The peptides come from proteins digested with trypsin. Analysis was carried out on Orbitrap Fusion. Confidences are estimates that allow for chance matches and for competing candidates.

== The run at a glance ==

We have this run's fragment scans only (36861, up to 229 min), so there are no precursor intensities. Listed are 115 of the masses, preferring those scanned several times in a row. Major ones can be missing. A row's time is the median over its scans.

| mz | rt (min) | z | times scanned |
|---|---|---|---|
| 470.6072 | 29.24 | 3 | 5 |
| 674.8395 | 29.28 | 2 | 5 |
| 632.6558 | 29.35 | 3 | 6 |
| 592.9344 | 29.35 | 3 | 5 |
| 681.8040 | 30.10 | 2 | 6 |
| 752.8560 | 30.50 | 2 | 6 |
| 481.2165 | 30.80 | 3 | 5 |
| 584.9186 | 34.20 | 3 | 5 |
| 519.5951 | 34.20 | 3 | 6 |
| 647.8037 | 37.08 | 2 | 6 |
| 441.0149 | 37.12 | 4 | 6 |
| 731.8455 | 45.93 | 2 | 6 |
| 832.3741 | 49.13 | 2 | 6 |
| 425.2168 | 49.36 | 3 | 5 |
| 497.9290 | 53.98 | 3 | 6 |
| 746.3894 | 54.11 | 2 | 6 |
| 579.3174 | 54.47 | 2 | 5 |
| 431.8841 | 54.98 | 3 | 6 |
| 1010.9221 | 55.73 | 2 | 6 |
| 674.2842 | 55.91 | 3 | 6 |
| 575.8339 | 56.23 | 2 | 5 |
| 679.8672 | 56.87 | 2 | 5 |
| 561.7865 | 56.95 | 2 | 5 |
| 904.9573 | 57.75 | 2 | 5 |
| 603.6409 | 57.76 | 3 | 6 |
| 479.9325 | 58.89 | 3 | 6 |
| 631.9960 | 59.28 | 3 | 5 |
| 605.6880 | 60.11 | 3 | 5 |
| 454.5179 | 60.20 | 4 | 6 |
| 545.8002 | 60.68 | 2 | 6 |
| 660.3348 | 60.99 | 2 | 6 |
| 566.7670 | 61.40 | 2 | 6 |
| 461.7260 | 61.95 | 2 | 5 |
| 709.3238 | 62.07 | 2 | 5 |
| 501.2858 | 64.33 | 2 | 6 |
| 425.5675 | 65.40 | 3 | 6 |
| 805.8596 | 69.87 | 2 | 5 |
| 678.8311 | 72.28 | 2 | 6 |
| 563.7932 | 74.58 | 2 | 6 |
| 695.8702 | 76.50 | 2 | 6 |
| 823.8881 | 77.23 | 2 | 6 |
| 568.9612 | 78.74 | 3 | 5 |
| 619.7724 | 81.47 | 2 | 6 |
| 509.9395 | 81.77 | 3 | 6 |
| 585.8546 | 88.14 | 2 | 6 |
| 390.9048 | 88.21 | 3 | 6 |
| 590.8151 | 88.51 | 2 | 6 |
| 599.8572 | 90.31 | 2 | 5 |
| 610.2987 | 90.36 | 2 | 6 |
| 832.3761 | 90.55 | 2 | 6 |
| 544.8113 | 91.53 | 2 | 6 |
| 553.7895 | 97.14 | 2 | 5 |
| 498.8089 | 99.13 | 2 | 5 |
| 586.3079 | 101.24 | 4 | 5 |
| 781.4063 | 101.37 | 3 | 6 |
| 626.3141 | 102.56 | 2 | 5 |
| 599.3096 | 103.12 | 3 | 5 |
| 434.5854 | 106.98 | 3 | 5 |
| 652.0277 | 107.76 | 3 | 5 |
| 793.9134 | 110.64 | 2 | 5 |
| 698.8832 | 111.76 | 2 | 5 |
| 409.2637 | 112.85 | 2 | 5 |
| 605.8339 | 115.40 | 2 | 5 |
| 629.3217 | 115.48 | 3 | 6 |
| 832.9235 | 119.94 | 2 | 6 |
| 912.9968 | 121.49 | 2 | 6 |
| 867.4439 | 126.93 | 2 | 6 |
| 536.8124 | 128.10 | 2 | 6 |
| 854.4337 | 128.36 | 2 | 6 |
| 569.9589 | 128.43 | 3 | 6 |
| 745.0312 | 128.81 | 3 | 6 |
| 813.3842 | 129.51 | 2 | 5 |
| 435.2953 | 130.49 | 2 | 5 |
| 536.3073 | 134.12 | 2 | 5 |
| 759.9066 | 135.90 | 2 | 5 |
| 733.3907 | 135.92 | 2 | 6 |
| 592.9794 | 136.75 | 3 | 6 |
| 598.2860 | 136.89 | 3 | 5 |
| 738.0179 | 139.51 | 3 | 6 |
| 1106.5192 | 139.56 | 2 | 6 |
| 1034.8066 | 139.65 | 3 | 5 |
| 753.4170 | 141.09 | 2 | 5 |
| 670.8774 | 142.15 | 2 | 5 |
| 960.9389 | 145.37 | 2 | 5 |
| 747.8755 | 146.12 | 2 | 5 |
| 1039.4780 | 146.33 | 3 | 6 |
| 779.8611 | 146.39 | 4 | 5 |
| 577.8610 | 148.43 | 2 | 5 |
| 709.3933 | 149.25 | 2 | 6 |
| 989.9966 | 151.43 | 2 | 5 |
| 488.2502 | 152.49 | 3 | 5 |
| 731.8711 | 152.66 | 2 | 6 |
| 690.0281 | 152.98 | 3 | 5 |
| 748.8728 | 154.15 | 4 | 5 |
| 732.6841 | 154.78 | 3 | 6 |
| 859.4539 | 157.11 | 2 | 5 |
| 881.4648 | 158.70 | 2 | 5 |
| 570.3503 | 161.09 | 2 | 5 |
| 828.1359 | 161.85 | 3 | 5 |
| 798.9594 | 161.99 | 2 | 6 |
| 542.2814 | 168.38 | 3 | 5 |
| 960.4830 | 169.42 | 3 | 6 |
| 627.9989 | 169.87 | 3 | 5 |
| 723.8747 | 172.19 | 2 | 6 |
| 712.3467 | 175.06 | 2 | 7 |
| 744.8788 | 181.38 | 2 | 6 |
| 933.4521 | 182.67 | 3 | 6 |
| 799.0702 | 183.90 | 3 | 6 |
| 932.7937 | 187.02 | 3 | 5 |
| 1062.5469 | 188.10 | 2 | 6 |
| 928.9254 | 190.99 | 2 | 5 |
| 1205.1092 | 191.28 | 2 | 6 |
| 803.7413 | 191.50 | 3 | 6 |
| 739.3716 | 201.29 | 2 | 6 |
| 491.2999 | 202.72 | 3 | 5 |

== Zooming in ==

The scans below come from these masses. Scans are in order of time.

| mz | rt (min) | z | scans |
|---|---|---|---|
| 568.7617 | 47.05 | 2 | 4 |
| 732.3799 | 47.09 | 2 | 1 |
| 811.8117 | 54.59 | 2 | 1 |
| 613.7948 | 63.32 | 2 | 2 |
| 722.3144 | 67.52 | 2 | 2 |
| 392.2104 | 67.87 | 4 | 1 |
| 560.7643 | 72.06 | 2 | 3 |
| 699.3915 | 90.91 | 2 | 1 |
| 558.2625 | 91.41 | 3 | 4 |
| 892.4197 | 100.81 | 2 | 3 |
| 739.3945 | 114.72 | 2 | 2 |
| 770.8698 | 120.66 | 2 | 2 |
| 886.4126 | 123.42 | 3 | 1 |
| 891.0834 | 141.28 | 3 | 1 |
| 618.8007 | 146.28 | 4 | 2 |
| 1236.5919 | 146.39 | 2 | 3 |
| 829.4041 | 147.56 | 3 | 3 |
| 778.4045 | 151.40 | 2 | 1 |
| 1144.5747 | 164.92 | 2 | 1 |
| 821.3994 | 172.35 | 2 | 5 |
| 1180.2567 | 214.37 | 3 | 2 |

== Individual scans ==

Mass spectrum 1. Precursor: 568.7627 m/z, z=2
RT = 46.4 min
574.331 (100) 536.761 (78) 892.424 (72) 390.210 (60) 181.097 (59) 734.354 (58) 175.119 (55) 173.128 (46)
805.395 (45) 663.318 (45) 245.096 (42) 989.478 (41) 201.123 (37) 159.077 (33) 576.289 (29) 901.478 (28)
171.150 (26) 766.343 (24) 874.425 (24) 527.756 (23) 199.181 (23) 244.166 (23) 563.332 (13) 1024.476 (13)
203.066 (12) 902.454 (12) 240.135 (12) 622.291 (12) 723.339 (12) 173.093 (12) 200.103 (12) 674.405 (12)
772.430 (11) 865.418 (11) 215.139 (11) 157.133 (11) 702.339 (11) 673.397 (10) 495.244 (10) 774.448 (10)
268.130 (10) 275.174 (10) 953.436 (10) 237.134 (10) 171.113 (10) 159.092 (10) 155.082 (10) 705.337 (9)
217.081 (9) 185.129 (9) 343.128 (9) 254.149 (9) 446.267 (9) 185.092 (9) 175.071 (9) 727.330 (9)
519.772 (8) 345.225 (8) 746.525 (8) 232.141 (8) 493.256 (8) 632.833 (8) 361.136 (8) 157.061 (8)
First choice: M(ox)PSAASWGTGR
Chance of being right: 99%
Annotation:
536.761  precursor-CH4SO²⁺
892.424  y9
390.210  y4
181.097  b2-CH4SO
734.354  y7
175.119  y1
805.395  y8
663.318  y6
245.096  b2
989.478  y10
576.289  y5
495.244  y10²⁺
268.130  b3-CH4SO
159.092  Imm-W
232.141  y2

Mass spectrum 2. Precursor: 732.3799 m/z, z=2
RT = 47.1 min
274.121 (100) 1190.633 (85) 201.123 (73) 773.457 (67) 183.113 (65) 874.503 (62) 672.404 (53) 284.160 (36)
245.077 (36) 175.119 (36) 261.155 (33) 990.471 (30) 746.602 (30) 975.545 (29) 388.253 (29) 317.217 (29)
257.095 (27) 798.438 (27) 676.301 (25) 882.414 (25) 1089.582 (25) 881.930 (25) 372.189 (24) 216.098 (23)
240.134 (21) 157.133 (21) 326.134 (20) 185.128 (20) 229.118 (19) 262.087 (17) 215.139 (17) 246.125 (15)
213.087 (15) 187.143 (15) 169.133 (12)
First choice: LC(cam)TNTTTGQVAAVK
Chance of being right: 99%
Annotation:
274.121  b2
1190.633  y12
773.457  y8
874.503  y9
672.404  y7
975.545  y10
388.253  y4
317.217  y3
1089.582  y11
216.098  internal-TN
262.087  internal-C(cam)T
246.125  a2

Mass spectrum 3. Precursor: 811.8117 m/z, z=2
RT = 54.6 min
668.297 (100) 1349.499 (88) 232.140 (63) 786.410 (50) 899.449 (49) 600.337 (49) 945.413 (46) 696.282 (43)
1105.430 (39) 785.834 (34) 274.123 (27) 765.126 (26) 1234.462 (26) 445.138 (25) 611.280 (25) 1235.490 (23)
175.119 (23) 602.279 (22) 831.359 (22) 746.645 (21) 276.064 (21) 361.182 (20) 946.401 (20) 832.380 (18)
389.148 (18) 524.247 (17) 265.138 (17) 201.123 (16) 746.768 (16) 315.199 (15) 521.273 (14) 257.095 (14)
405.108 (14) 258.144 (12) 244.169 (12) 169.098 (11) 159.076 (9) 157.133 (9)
First choice: IC(cam)DEC(cam)NYGSYEGR
Chance of being right: 99%
Annotation:
668.297  y6
1349.499  y11
232.140  y2
945.413  y8
1105.430  y9
274.123  b2
1234.462  y10
611.280  y5
175.119  y1
831.359  y7
276.064  internal-C(cam)D
361.182  y3
389.148  b3
524.247  y4
746.768  y12-NH3²⁺
405.108  internal-C(cam)DE

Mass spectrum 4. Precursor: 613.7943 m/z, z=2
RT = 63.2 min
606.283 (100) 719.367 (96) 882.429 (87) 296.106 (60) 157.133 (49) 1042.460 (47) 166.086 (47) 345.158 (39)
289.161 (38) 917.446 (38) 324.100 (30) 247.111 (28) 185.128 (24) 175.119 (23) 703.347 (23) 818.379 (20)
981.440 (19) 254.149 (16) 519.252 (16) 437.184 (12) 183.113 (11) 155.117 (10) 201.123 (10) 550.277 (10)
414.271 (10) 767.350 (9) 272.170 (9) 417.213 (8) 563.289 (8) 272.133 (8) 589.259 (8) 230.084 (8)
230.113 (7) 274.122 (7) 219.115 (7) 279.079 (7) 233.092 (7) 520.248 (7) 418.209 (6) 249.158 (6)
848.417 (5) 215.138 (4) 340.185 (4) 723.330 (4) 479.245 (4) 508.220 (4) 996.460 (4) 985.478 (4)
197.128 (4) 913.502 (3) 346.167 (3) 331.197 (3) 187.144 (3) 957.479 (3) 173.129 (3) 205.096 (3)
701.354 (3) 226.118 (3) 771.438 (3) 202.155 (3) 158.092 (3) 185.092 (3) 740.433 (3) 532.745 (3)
First choice: ALC(cam)YISTENR
Chance of being right: 99%
Annotation:
606.283  y5
719.367  y6
882.429  y7
296.106  internal-C(cam)Y-CO
157.133  a2
1042.460  y8
345.158  b3
289.161  y2
324.100  internal-C(cam)Y
185.128  b2
175.119  y1
519.252  y4
437.184  internal-LC(cam)Y
183.113  internal-IS-H2O
201.123  internal-IS
272.133  y2-NH3
589.259  y5-NH3
274.122  internal-LC(cam)
508.220  b4
173.129  internal-IS-CO
701.354  y6-H2O
158.092  y1-NH3

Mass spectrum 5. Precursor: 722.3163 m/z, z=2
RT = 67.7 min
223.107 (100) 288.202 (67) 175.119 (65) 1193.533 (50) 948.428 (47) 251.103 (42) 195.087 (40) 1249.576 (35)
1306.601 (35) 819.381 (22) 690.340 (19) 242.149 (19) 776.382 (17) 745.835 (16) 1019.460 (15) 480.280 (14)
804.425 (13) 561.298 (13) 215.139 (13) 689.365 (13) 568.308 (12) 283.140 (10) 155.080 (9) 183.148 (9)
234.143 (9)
First choice: SYSSAEEEASDLR
Chance of being right: 99%
Annotation:
223.107  a2
288.202  y2
175.119  y1
1193.533  y11
948.428  y8
251.103  b2
819.381  y7
690.340  y6
1019.460  y9
561.298  y5

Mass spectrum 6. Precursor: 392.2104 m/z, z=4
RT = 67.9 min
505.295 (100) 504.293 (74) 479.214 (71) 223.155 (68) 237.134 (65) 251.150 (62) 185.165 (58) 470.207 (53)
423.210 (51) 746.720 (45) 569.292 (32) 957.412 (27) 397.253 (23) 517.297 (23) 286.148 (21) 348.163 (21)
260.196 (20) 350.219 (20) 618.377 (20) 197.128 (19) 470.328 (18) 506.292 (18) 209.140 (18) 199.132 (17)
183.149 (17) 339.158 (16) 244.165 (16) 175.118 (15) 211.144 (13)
First choice: ERHQGSFDIVHLK
Chance of being right: 99%
Annotation:
479.214  b8²⁺
470.207  b8-H2O²⁺
423.210  b3
957.412  b8
397.253  y3
286.148  b2
348.163  b6²⁺
260.196  y2
350.219  internal-IVH
199.132  y3²⁺
339.158  b6-H2O²⁺

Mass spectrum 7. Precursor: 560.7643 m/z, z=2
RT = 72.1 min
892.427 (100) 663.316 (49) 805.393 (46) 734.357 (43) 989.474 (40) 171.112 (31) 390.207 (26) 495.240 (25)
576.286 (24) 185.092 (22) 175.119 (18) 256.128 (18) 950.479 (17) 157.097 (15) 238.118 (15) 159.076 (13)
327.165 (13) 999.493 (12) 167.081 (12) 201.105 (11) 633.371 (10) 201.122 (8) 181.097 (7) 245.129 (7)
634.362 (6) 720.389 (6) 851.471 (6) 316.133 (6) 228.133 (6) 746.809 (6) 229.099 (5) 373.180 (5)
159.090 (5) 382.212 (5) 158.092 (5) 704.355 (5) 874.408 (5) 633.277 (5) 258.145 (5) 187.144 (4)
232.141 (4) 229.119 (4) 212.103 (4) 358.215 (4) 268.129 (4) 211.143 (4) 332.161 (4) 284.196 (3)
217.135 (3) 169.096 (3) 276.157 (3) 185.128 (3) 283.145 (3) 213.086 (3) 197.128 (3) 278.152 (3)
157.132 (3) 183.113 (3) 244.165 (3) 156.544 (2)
Against scan 1, this peptide measures about 16.00 Da lighter. Shared peaks include that scan's y4, y5, y6, y7, y8, y9, y10 and y10²⁺. Shifted by that mass: that scan's b2 to 229.099.
First choice: MPSAASWGTGR
Chance of being right: 99%
Annotation:
892.427  y9
663.316  y6
805.393  y8
734.357  y7
989.474  y10
390.207  y4
495.240  y10²⁺
576.286  y5
185.092  internal-PS
175.119  y1
256.128  internal-PSA
157.097  internal-PS-CO
238.118  internal-PSA-H2O
159.076  internal-SA
327.165  internal-PSAA
167.081  internal-PS-H2O
201.105  a2
316.133  b3
229.099  b2
373.180  y4-NH3
159.090  Imm-W
158.092  y1-NH3
874.408  y9-H2O
232.141  y2
332.161  y6²⁺

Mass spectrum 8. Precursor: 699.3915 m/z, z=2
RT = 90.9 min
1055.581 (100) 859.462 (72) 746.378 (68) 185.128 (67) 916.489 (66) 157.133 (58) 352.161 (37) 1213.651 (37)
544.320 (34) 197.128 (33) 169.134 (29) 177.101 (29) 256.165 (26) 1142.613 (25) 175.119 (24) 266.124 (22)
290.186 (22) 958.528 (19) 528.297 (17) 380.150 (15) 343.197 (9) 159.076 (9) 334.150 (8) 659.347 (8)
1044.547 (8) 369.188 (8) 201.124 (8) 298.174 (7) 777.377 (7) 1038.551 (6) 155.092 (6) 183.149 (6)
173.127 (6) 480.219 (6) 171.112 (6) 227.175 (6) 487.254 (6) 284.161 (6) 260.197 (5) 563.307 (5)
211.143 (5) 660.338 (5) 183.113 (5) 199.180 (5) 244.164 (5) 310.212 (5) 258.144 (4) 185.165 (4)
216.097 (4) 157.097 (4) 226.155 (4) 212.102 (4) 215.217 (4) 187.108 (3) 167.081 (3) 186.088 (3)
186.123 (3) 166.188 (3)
First choice: AIASPVISDQQLR
Chance of being right: 99%
Annotation:
1055.581  y9
859.462  y7
746.378  y6
185.128  b2
157.133  a2
1213.651  y11
544.320  y4
197.128  internal-PV
169.134  internal-PV-CO
256.165  b3
1142.613  y10
175.119  y1
958.528  y8
528.297  y9²⁺
343.197  b4
159.076  internal-AS
659.347  y5
201.124  internal-IS
1038.551  y9-NH3
173.127  internal-IS-CO
284.161  internal-SPV
183.113  internal-IS-H2O
310.212  internal-PVI

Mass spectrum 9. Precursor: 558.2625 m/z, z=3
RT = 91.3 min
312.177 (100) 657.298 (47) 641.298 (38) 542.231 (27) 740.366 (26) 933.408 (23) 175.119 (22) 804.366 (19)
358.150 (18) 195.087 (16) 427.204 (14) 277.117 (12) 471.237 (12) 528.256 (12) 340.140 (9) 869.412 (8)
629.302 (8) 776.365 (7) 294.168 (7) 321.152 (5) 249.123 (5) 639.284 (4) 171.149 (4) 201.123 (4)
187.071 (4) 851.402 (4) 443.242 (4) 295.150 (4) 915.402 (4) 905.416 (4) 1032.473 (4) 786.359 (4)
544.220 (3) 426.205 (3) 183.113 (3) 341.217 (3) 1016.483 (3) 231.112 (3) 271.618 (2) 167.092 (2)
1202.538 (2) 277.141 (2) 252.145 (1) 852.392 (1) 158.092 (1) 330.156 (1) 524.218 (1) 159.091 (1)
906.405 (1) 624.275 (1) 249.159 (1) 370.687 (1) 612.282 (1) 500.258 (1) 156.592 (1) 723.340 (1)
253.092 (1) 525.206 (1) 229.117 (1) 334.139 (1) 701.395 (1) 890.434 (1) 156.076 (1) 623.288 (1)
First choice: HGYIGEFEVVDDHR
Chance of being right: 75%
Other candidates: other (25%)
Annotation:
312.177  y2
657.298  b6
641.298  y5
542.231  y4
740.366  y6
933.408  b8
175.119  y1
804.366  b7
358.150  b3
195.087  b2
427.204  y3
277.117  internal-EF
471.237  b4
528.256  b5
340.140  b3-H2O
869.412  y7
629.302  a6
776.365  a7
294.168  y2-H2O
321.152  y5²⁺
249.123  internal-EF-CO
639.284  b6-H2O
201.123  internal-EV-CO
187.071  internal-GE
851.402  y7-H2O
443.242  a4
295.150  y2-NH3
915.402  b8-H2O
905.416  a8
1032.473  b9
786.359  b7-H2O
426.205  y7-H2O²⁺
1016.483  y8
271.618  y4²⁺
167.092  a2
1202.538  y10
158.092  y1-NH3
330.156  a3
524.218  y4-H2O
624.275  y5-NH3
370.687  y6²⁺
500.258  a5
156.592  y2²⁺
723.340  y6-NH3
253.092  internal-DH
525.206  y4-NH3
229.117  internal-EV
334.139  internal-GEF
623.288  y5-H2O

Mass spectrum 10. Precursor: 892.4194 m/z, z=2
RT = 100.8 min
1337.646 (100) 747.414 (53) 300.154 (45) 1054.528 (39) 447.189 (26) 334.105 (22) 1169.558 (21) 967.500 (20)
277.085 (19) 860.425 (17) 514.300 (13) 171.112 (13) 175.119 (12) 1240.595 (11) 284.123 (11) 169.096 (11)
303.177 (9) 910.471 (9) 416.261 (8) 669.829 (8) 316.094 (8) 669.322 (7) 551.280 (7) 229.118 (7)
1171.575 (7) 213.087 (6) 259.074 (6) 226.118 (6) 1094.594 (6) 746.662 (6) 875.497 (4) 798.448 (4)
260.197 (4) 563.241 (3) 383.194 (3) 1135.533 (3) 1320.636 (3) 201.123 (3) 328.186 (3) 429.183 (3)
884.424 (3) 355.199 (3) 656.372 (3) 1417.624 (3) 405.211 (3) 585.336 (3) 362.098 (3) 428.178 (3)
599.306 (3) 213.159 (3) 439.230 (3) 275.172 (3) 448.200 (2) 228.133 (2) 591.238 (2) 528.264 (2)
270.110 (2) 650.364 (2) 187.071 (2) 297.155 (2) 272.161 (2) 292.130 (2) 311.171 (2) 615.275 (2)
First choice: LGEM(ox)PADSGYPAYLGAR
Chance of being right: 99%
Annotation:
1337.646  y13
747.414  y7
300.154  b3
1054.528  y10
447.189  b4
334.105  internal-GEM(ox)
1169.558  y11
967.500  y9
277.085  internal-EM(ox)
171.112  b2
175.119  y1
1240.595  y12
284.123  internal-PAD
169.096  internal-PA
303.177  y3
910.471  y8
416.261  y4
669.829  y13²⁺+i
316.094  internal-GEM(ox)-H2O
669.322  y13²⁺
551.280  b6-CH4SO
259.074  internal-EM(ox)-H2O
383.194  b4-CH4SO
429.183  b4-H2O
405.211  internal-AYLG
428.178  internal-PADSG
591.238  internal-PADSGY
650.364  y6
187.071  internal-GE
272.161  a3
615.275  b6

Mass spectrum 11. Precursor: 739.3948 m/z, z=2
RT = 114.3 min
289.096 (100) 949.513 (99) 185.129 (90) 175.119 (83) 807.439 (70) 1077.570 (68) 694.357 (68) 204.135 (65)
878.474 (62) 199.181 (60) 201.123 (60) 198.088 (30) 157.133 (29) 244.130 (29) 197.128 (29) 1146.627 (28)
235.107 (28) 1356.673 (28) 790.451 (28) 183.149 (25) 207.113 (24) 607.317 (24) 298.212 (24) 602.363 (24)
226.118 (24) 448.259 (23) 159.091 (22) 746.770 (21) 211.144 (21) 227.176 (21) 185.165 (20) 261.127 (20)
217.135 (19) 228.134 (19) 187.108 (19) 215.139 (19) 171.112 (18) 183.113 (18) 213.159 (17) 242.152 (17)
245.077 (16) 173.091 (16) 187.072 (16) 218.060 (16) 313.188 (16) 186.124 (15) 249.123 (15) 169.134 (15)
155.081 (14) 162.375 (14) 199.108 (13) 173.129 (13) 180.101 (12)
First choice: none found

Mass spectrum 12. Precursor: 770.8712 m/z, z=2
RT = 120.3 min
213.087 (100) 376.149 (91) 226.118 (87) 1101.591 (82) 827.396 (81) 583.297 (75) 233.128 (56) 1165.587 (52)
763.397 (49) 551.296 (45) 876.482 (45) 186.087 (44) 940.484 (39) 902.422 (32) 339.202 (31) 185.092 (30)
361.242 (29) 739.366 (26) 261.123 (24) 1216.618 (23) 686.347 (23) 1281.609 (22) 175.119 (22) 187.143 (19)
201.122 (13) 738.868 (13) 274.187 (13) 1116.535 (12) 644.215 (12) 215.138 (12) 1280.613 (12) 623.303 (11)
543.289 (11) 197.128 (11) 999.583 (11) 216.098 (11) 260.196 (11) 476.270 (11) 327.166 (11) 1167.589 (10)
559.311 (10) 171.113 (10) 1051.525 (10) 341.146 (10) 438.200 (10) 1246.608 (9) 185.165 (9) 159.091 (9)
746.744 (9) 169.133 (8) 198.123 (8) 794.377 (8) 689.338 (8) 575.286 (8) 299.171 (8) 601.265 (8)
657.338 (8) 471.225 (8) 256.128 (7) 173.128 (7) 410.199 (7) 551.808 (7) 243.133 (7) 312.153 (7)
First choice: YPDPQLGFM(ox)DTIK
Chance of being right: 99%
Annotation:
376.149  b3
1101.591  y10-CH4SO
827.396  y7
583.297  y10²⁺
233.128  a2
1165.587  y10
763.397  y7-CH4SO
551.296  y10-CH4SO²⁺
876.482  y8-CH4SO
940.484  y8
339.202  internal-PQL
361.242  y3
261.123  b2
1216.618  y11-CH4SO
738.868  precursor-CH4SO²⁺
1280.613  y11
623.303  y5
543.289  internal-PQLGF
260.196  y2
476.270  y4
559.311  y5-CH4SO
341.146  internal-DPQ
438.200  internal-PDPQ
689.338  y12²⁺
299.171  internal-QLG
601.265  b5
657.338  y12-CH4SO²⁺

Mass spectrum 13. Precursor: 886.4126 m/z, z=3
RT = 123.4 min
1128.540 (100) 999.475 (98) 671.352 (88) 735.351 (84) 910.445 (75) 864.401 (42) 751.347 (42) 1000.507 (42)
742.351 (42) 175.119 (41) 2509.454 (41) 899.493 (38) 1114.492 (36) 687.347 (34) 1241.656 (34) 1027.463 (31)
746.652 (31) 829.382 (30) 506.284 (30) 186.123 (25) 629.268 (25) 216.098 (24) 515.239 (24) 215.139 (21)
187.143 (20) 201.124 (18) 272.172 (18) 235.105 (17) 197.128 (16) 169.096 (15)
First choice: AYHEQLSVAEITN(deam)ATFEPASMMSK via the M+1 peak
Chance of being right: 75%
Other candidates: AYHEQLSVAEITNATFEPASMMSK via the M+2 peak (10%)
Annotation for the leading candidate:
1128.540  b10
999.475  b9
910.445  b8-H2O
751.347  y7
742.351  b6
1027.463  y9
829.382  b7
629.268  b5
235.105  b2

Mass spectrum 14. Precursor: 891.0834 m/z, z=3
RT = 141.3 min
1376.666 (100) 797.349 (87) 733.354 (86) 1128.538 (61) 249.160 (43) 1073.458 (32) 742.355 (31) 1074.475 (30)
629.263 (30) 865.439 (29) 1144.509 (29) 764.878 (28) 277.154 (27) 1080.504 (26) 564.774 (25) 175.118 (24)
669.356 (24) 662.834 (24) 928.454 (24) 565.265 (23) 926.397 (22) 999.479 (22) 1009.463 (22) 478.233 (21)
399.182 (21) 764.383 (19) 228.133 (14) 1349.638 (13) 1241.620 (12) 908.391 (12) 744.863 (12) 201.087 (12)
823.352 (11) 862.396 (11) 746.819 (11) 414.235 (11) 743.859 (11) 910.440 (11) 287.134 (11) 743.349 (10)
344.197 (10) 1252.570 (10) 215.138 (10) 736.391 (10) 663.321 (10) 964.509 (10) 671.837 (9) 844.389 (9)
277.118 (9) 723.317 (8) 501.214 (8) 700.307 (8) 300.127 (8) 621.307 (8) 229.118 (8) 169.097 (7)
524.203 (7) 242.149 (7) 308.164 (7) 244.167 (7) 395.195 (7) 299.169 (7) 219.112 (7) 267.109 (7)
First choice: AYHEQLSVAEITNATFEPASM(ox)MSK
Chance of being right: 45%
Other candidates: AYHEQLSVAEITNATFEPASMM(ox)SK (45%)
Annotation for the leading candidate:
1128.538  b10
742.355  b6
629.263  b5
1144.509  y10
1080.504  b20²⁺
564.774  b10²⁺
662.834  b12-H2O²⁺
928.454  b8
999.479  b9
764.383  b14²⁺
1241.620  b11
910.440  b8-H2O
287.134  internal-TNA
663.321  b12-NH3²⁺
671.837  b12²⁺
501.214  b4
300.127  y5²⁺
621.307  b11²⁺

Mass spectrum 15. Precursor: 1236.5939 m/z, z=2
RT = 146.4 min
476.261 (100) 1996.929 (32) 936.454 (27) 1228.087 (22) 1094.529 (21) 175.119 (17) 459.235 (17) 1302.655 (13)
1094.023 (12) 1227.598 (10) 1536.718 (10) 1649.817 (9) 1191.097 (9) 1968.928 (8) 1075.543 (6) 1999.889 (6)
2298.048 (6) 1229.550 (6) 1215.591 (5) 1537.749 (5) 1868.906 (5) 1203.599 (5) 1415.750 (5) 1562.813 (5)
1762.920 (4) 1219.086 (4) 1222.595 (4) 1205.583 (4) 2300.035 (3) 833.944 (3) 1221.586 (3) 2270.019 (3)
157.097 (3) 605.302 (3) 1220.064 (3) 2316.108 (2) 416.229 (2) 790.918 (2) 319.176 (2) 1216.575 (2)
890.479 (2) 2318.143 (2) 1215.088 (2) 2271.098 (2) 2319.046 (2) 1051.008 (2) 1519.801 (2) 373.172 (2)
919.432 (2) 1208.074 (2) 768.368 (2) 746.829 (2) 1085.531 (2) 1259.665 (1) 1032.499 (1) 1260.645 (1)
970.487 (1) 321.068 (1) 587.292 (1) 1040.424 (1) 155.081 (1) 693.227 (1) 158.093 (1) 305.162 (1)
First choice: GVESC(cam)C(cam)LSFIVQRPAYEPGFR
Chance of being right: 99%
Annotation:
476.261  y4
1996.929  b17
936.454  y8
1228.087  precursor-NH3²⁺
1094.529  y18²⁺+i
175.119  y1
459.235  y4-NH3
1302.655  y11-NH3
1094.023  y18²⁺
1227.598  precursor-H2O²⁺
1536.718  b13
1649.817  y14-NH3
1968.928  a17
1075.543  y9-NH3
2298.048  b20
1203.599  y10-NH3
1415.750  y12-NH3
1562.813  y13-NH3
1762.920  y15-NH3
833.944  y14²⁺
157.097  b2
605.302  y5
2316.108  y19
890.479  y15²⁺
373.172  b4
919.432  y8-NH3
1208.074  y20²⁺
768.368  y6
1085.531  y18-NH3²⁺
970.487  y16²⁺
321.068  internal-C(cam)C(cam)
587.292  y5-H2O
1040.424  b9
155.081  internal-PG
693.227  b6
158.093  y1-NH3
305.162  y2-NH3

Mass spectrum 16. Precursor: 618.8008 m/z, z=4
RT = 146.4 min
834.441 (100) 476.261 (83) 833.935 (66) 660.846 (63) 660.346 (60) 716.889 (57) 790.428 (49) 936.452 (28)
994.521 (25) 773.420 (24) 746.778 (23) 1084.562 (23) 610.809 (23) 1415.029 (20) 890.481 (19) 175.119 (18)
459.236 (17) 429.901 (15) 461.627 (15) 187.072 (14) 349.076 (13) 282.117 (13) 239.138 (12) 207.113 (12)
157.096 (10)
The same neutral mass as scan 15, at another charge and at about the same time. The peaks in common include scan 15's b2, y1, y4, y8, y14²⁺ and y15²⁺.
First choice: GVESC(cam)C(cam)LSFIVQRPAYEPGFR
Chance of being right: 99%
Annotation:
834.441  y14²⁺+i
476.261  y4
833.935  y14²⁺
660.846  y11²⁺+i
660.346  y11²⁺
716.889  y12²⁺
790.428  y13²⁺
936.452  y8
610.809  y10²⁺
890.481  y15²⁺
175.119  y1
459.236  y4-NH3
157.096  b2

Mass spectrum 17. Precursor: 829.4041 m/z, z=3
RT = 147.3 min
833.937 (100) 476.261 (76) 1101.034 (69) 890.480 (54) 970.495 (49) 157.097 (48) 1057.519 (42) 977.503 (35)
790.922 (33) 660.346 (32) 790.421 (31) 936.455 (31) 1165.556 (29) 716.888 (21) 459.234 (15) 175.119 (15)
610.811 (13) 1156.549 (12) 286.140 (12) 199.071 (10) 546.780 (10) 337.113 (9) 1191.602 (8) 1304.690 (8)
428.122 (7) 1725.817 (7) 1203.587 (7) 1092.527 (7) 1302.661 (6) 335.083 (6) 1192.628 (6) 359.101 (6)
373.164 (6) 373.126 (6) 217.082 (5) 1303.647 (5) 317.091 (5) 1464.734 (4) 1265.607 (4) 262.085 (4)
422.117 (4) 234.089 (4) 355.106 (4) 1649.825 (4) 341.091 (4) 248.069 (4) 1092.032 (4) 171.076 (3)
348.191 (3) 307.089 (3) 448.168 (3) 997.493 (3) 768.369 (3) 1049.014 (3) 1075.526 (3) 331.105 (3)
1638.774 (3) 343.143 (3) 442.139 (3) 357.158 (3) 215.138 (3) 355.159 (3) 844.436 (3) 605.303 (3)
Against scan 16, the neutral mass is about 14.02 Da heavier. The peaks in common include that scan's y4, y8, y10²⁺, y11²⁺, y12²⁺, y13²⁺, y14²⁺ and y15²⁺.
First choice: GVESC(pam)C(cam)LSFIVQRPAYEPGFR
Chance of being right: 90%
Annotation:
833.937  y14²⁺
476.261  y4
1101.034  y18²⁺
890.480  y15²⁺
970.495  y16²⁺
157.097  b2
1057.519  y17²⁺
790.922  y13²⁺+i
660.346  y11²⁺
790.421  y13²⁺
936.455  y8
1165.556  y19²⁺
716.888  y12²⁺
459.234  y4-NH3
175.119  y1
610.811  y10²⁺
1156.549  b20²⁺
286.140  b3
199.071  internal-ES-H2O
546.780  y9²⁺
1203.587  y10-NH3
1092.527  y18-NH3²⁺
1302.661  y11-NH3
335.083  internal-C(pam)C(cam)
217.082  internal-ES
262.085  internal-SC(pam)
422.117  internal-SC(pam)C(cam)
234.089  internal-SC(pam)-CO
1092.032  y18-H2O²⁺
348.191  internal-LSF
307.089  internal-C(pam)C(cam)-CO
448.168  internal-C(pam)C(cam)L
768.369  y6
1049.014  y17-NH3²⁺
1075.526  y9-NH3
355.159  b4-H2O
605.303  y5

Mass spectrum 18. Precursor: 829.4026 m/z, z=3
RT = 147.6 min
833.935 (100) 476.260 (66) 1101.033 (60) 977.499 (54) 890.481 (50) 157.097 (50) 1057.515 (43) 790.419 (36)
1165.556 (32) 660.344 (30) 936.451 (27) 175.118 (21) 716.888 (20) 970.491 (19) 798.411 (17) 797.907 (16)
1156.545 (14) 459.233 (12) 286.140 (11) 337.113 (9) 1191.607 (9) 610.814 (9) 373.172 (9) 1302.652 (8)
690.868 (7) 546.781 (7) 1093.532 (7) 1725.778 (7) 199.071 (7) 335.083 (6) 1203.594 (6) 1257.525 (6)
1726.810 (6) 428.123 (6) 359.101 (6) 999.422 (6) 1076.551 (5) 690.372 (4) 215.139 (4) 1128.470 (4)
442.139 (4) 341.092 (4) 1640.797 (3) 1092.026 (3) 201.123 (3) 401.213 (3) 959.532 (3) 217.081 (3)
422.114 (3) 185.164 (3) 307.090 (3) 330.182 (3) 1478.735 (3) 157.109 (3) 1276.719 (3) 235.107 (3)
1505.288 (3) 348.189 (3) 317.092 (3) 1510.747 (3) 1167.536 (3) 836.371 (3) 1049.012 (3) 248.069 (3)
Same precursor as scan 17 and at about the same time. A modification may sit on another residue here, which would move the fragments between the two sites. The peaks in common include that scan's y11²⁺, y12²⁺, y13²⁺, y14²⁺, y15²⁺, y17²⁺, y18²⁺ and y19²⁺.
First choice: GVESC(cam)C(pam)LSFIVQRPAYEPGFR
Chance of being right: 90%
Annotation:
833.935  y14²⁺
476.260  y4
1101.033  y18²⁺
977.499  y16²⁺
890.481  y15²⁺
157.097  b2
1057.515  y17²⁺
790.419  y13²⁺
1165.556  y19²⁺
660.344  y11²⁺
936.451  y8
175.118  y1
716.888  y12²⁺
1156.545  b20²⁺
459.233  y4-NH3
286.140  b3
610.814  y10²⁺
373.172  b4
1302.652  y11-NH3
546.781  y9²⁺
199.071  internal-ES-H2O
335.083  internal-C(cam)C(pam)
1203.594  y10-NH3
1092.026  y18-H2O²⁺
201.123  internal-LS
217.081  internal-ES
422.114  internal-SC(cam)C(pam)
307.090  internal-C(cam)C(pam)-CO
330.182  internal-LSF-H2O
157.109  y1-H2O
235.107  internal-SF
348.189  internal-LSF
1049.012  y17-NH3²⁺
248.069  internal-SC(cam)

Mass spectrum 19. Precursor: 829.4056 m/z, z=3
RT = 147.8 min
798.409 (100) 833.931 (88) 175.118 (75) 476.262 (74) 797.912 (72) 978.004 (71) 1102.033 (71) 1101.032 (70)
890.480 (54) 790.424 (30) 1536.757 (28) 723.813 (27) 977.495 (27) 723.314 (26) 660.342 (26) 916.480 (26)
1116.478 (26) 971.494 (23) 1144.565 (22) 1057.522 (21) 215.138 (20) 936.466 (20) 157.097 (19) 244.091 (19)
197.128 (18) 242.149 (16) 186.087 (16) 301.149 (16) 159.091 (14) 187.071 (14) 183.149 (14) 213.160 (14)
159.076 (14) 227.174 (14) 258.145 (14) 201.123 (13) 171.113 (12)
The same precursor as scan 17. A modification may sit on another residue here, which would move the fragments between the two sites. Shared peaks include scan 17's y4, y8, y11²⁺, y13²⁺, y14²⁺, y15²⁺, y17²⁺ and y18²⁺.
First choice: GVESC(cam)C(pam)LSFIVQRPAYEPGFR
Chance of being right: 90%
Annotation:
833.931  y14²⁺
175.118  y1
476.262  y4
1101.032  y18²⁺
890.480  y15²⁺
790.424  y13²⁺
977.495  y16²⁺
660.342  y11²⁺
1057.522  y17²⁺
936.466  y8
157.097  b2
213.160  internal-IV
258.145  a3
201.123  internal-LS

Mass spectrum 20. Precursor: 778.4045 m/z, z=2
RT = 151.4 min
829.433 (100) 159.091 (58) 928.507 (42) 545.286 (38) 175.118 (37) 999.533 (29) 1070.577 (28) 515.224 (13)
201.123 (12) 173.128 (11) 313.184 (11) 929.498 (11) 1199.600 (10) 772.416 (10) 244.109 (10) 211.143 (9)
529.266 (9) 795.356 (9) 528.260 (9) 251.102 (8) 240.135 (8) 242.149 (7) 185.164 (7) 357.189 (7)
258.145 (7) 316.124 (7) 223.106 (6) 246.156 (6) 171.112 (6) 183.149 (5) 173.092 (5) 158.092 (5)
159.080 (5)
First choice: IGWEAAVGGGIPC(cam)IR
Chance of being right: 99%
Annotation:
829.433  y8
159.091  Imm-W
928.507  y9
545.286  y4
175.118  y1
999.533  y10
1070.577  y11
1199.600  y12
772.416  y7
244.109  internal-GW
211.143  internal-IP
528.260  y4-NH3
242.149  internal-AAV
357.189  b3
171.112  b2
183.149  internal-IP-CO
158.092  y1-NH3

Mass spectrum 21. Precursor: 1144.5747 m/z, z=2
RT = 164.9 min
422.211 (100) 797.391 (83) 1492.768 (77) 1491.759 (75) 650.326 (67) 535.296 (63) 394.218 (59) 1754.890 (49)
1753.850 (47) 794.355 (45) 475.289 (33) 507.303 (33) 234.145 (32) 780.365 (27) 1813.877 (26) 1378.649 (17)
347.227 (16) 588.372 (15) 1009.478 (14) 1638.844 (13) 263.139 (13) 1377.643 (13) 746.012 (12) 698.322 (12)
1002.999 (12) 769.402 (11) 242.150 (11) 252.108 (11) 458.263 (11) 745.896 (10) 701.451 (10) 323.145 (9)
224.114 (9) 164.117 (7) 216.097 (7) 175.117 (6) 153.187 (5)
First choice: VANHIDFPDYTANELLQISK
Chance of being right: 90%
Annotation:
422.211  b4
797.391  b7
1492.768  y13+i
1491.759  y13
650.326  b6
535.296  b5
394.218  a4
1753.850  y15
794.355  b14²⁺
475.289  y4
507.303  a5
234.145  y2
780.365  b7-NH3
1813.877  b16
347.227  y3
588.372  y5
1009.478  b9
1638.844  y14
769.402  a7
242.150  internal-LQ
252.108  internal-NH
458.263  y4-NH3
701.451  y6
323.145  internal-ANH
224.114  internal-NH-CO

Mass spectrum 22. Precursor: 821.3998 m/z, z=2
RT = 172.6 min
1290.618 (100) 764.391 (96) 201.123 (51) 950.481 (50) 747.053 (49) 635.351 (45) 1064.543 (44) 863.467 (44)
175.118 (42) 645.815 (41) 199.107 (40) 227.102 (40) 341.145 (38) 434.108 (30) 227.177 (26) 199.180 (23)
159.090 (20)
First choice: FGFPENSVELFAER
Chance of being right: 99%
Annotation:
1290.618  y11
764.391  y6
950.481  y8
635.351  y5
1064.543  y9
863.467  y7
175.118  y1
645.815  y11²⁺
199.107  internal-PE-CO
227.102  internal-PE
341.145  internal-PEN

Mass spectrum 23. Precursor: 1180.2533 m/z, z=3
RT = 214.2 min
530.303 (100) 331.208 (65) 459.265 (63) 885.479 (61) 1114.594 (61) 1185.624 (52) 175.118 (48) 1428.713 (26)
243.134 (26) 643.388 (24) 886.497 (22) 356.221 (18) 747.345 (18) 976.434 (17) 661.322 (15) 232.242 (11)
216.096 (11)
First choice: LELAQFAELEAFSQFASDLDQATQNQLAQGVR
Chance of being right: 90%
Annotation:
530.303  y5
331.208  y3
459.265  y4
885.479  y8
1114.594  y10
1185.624  y11
175.118  y1
1428.713  y13
243.134  b2
643.388  y6
356.221  b3
216.096  internal-SQ

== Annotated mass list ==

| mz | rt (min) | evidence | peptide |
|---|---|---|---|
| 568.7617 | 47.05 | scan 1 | M(ox)PSAASWGTGR |
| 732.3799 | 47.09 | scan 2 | LC(cam)TNTTTGQVAAVK |
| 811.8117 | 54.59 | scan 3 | IC(cam)DEC(cam)NYGSYEGR |
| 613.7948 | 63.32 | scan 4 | ALC(cam)YISTENR |
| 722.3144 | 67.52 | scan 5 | SYSSAEEEASDLR |
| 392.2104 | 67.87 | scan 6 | ERHQGSFDIVHLK |
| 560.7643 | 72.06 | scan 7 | MPSAASWGTGR |
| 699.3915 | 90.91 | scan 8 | AIASPVISDQQLR |
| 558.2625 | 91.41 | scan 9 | HGYIGEFEVVDDHR (uncertain) |
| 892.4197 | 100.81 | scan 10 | LGEM(ox)PADSGYPAYLGAR |
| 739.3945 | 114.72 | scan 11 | unknown |
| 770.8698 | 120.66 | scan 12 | YPDPQLGFM(ox)DTIK |
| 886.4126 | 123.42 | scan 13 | AYHEQLSVAEITN(deam)ATFEPASMMSK via the M+1 peak (uncertain) |
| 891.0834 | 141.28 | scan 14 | AYHEQLSVAEITNATFEPASM(ox)MSK (site uncertain) |
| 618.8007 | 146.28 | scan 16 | GVESC(cam)C(cam)LSFIVQRPAYEPGFR |
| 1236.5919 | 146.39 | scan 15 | GVESC(cam)C(cam)LSFIVQRPAYEPGFR |
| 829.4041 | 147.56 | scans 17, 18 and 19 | GVESC(pam)C(cam)LSFIVQRPAYEPGFR |
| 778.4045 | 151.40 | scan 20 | IGWEAAVGGGIPC(cam)IR |
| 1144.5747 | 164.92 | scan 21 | VANHIDFPDYTANELLQISK |
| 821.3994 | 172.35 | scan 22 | FGFPENSVELFAER |
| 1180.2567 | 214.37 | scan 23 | LELAQFAELEAFSQFASDLDQATQNQLAQGVR |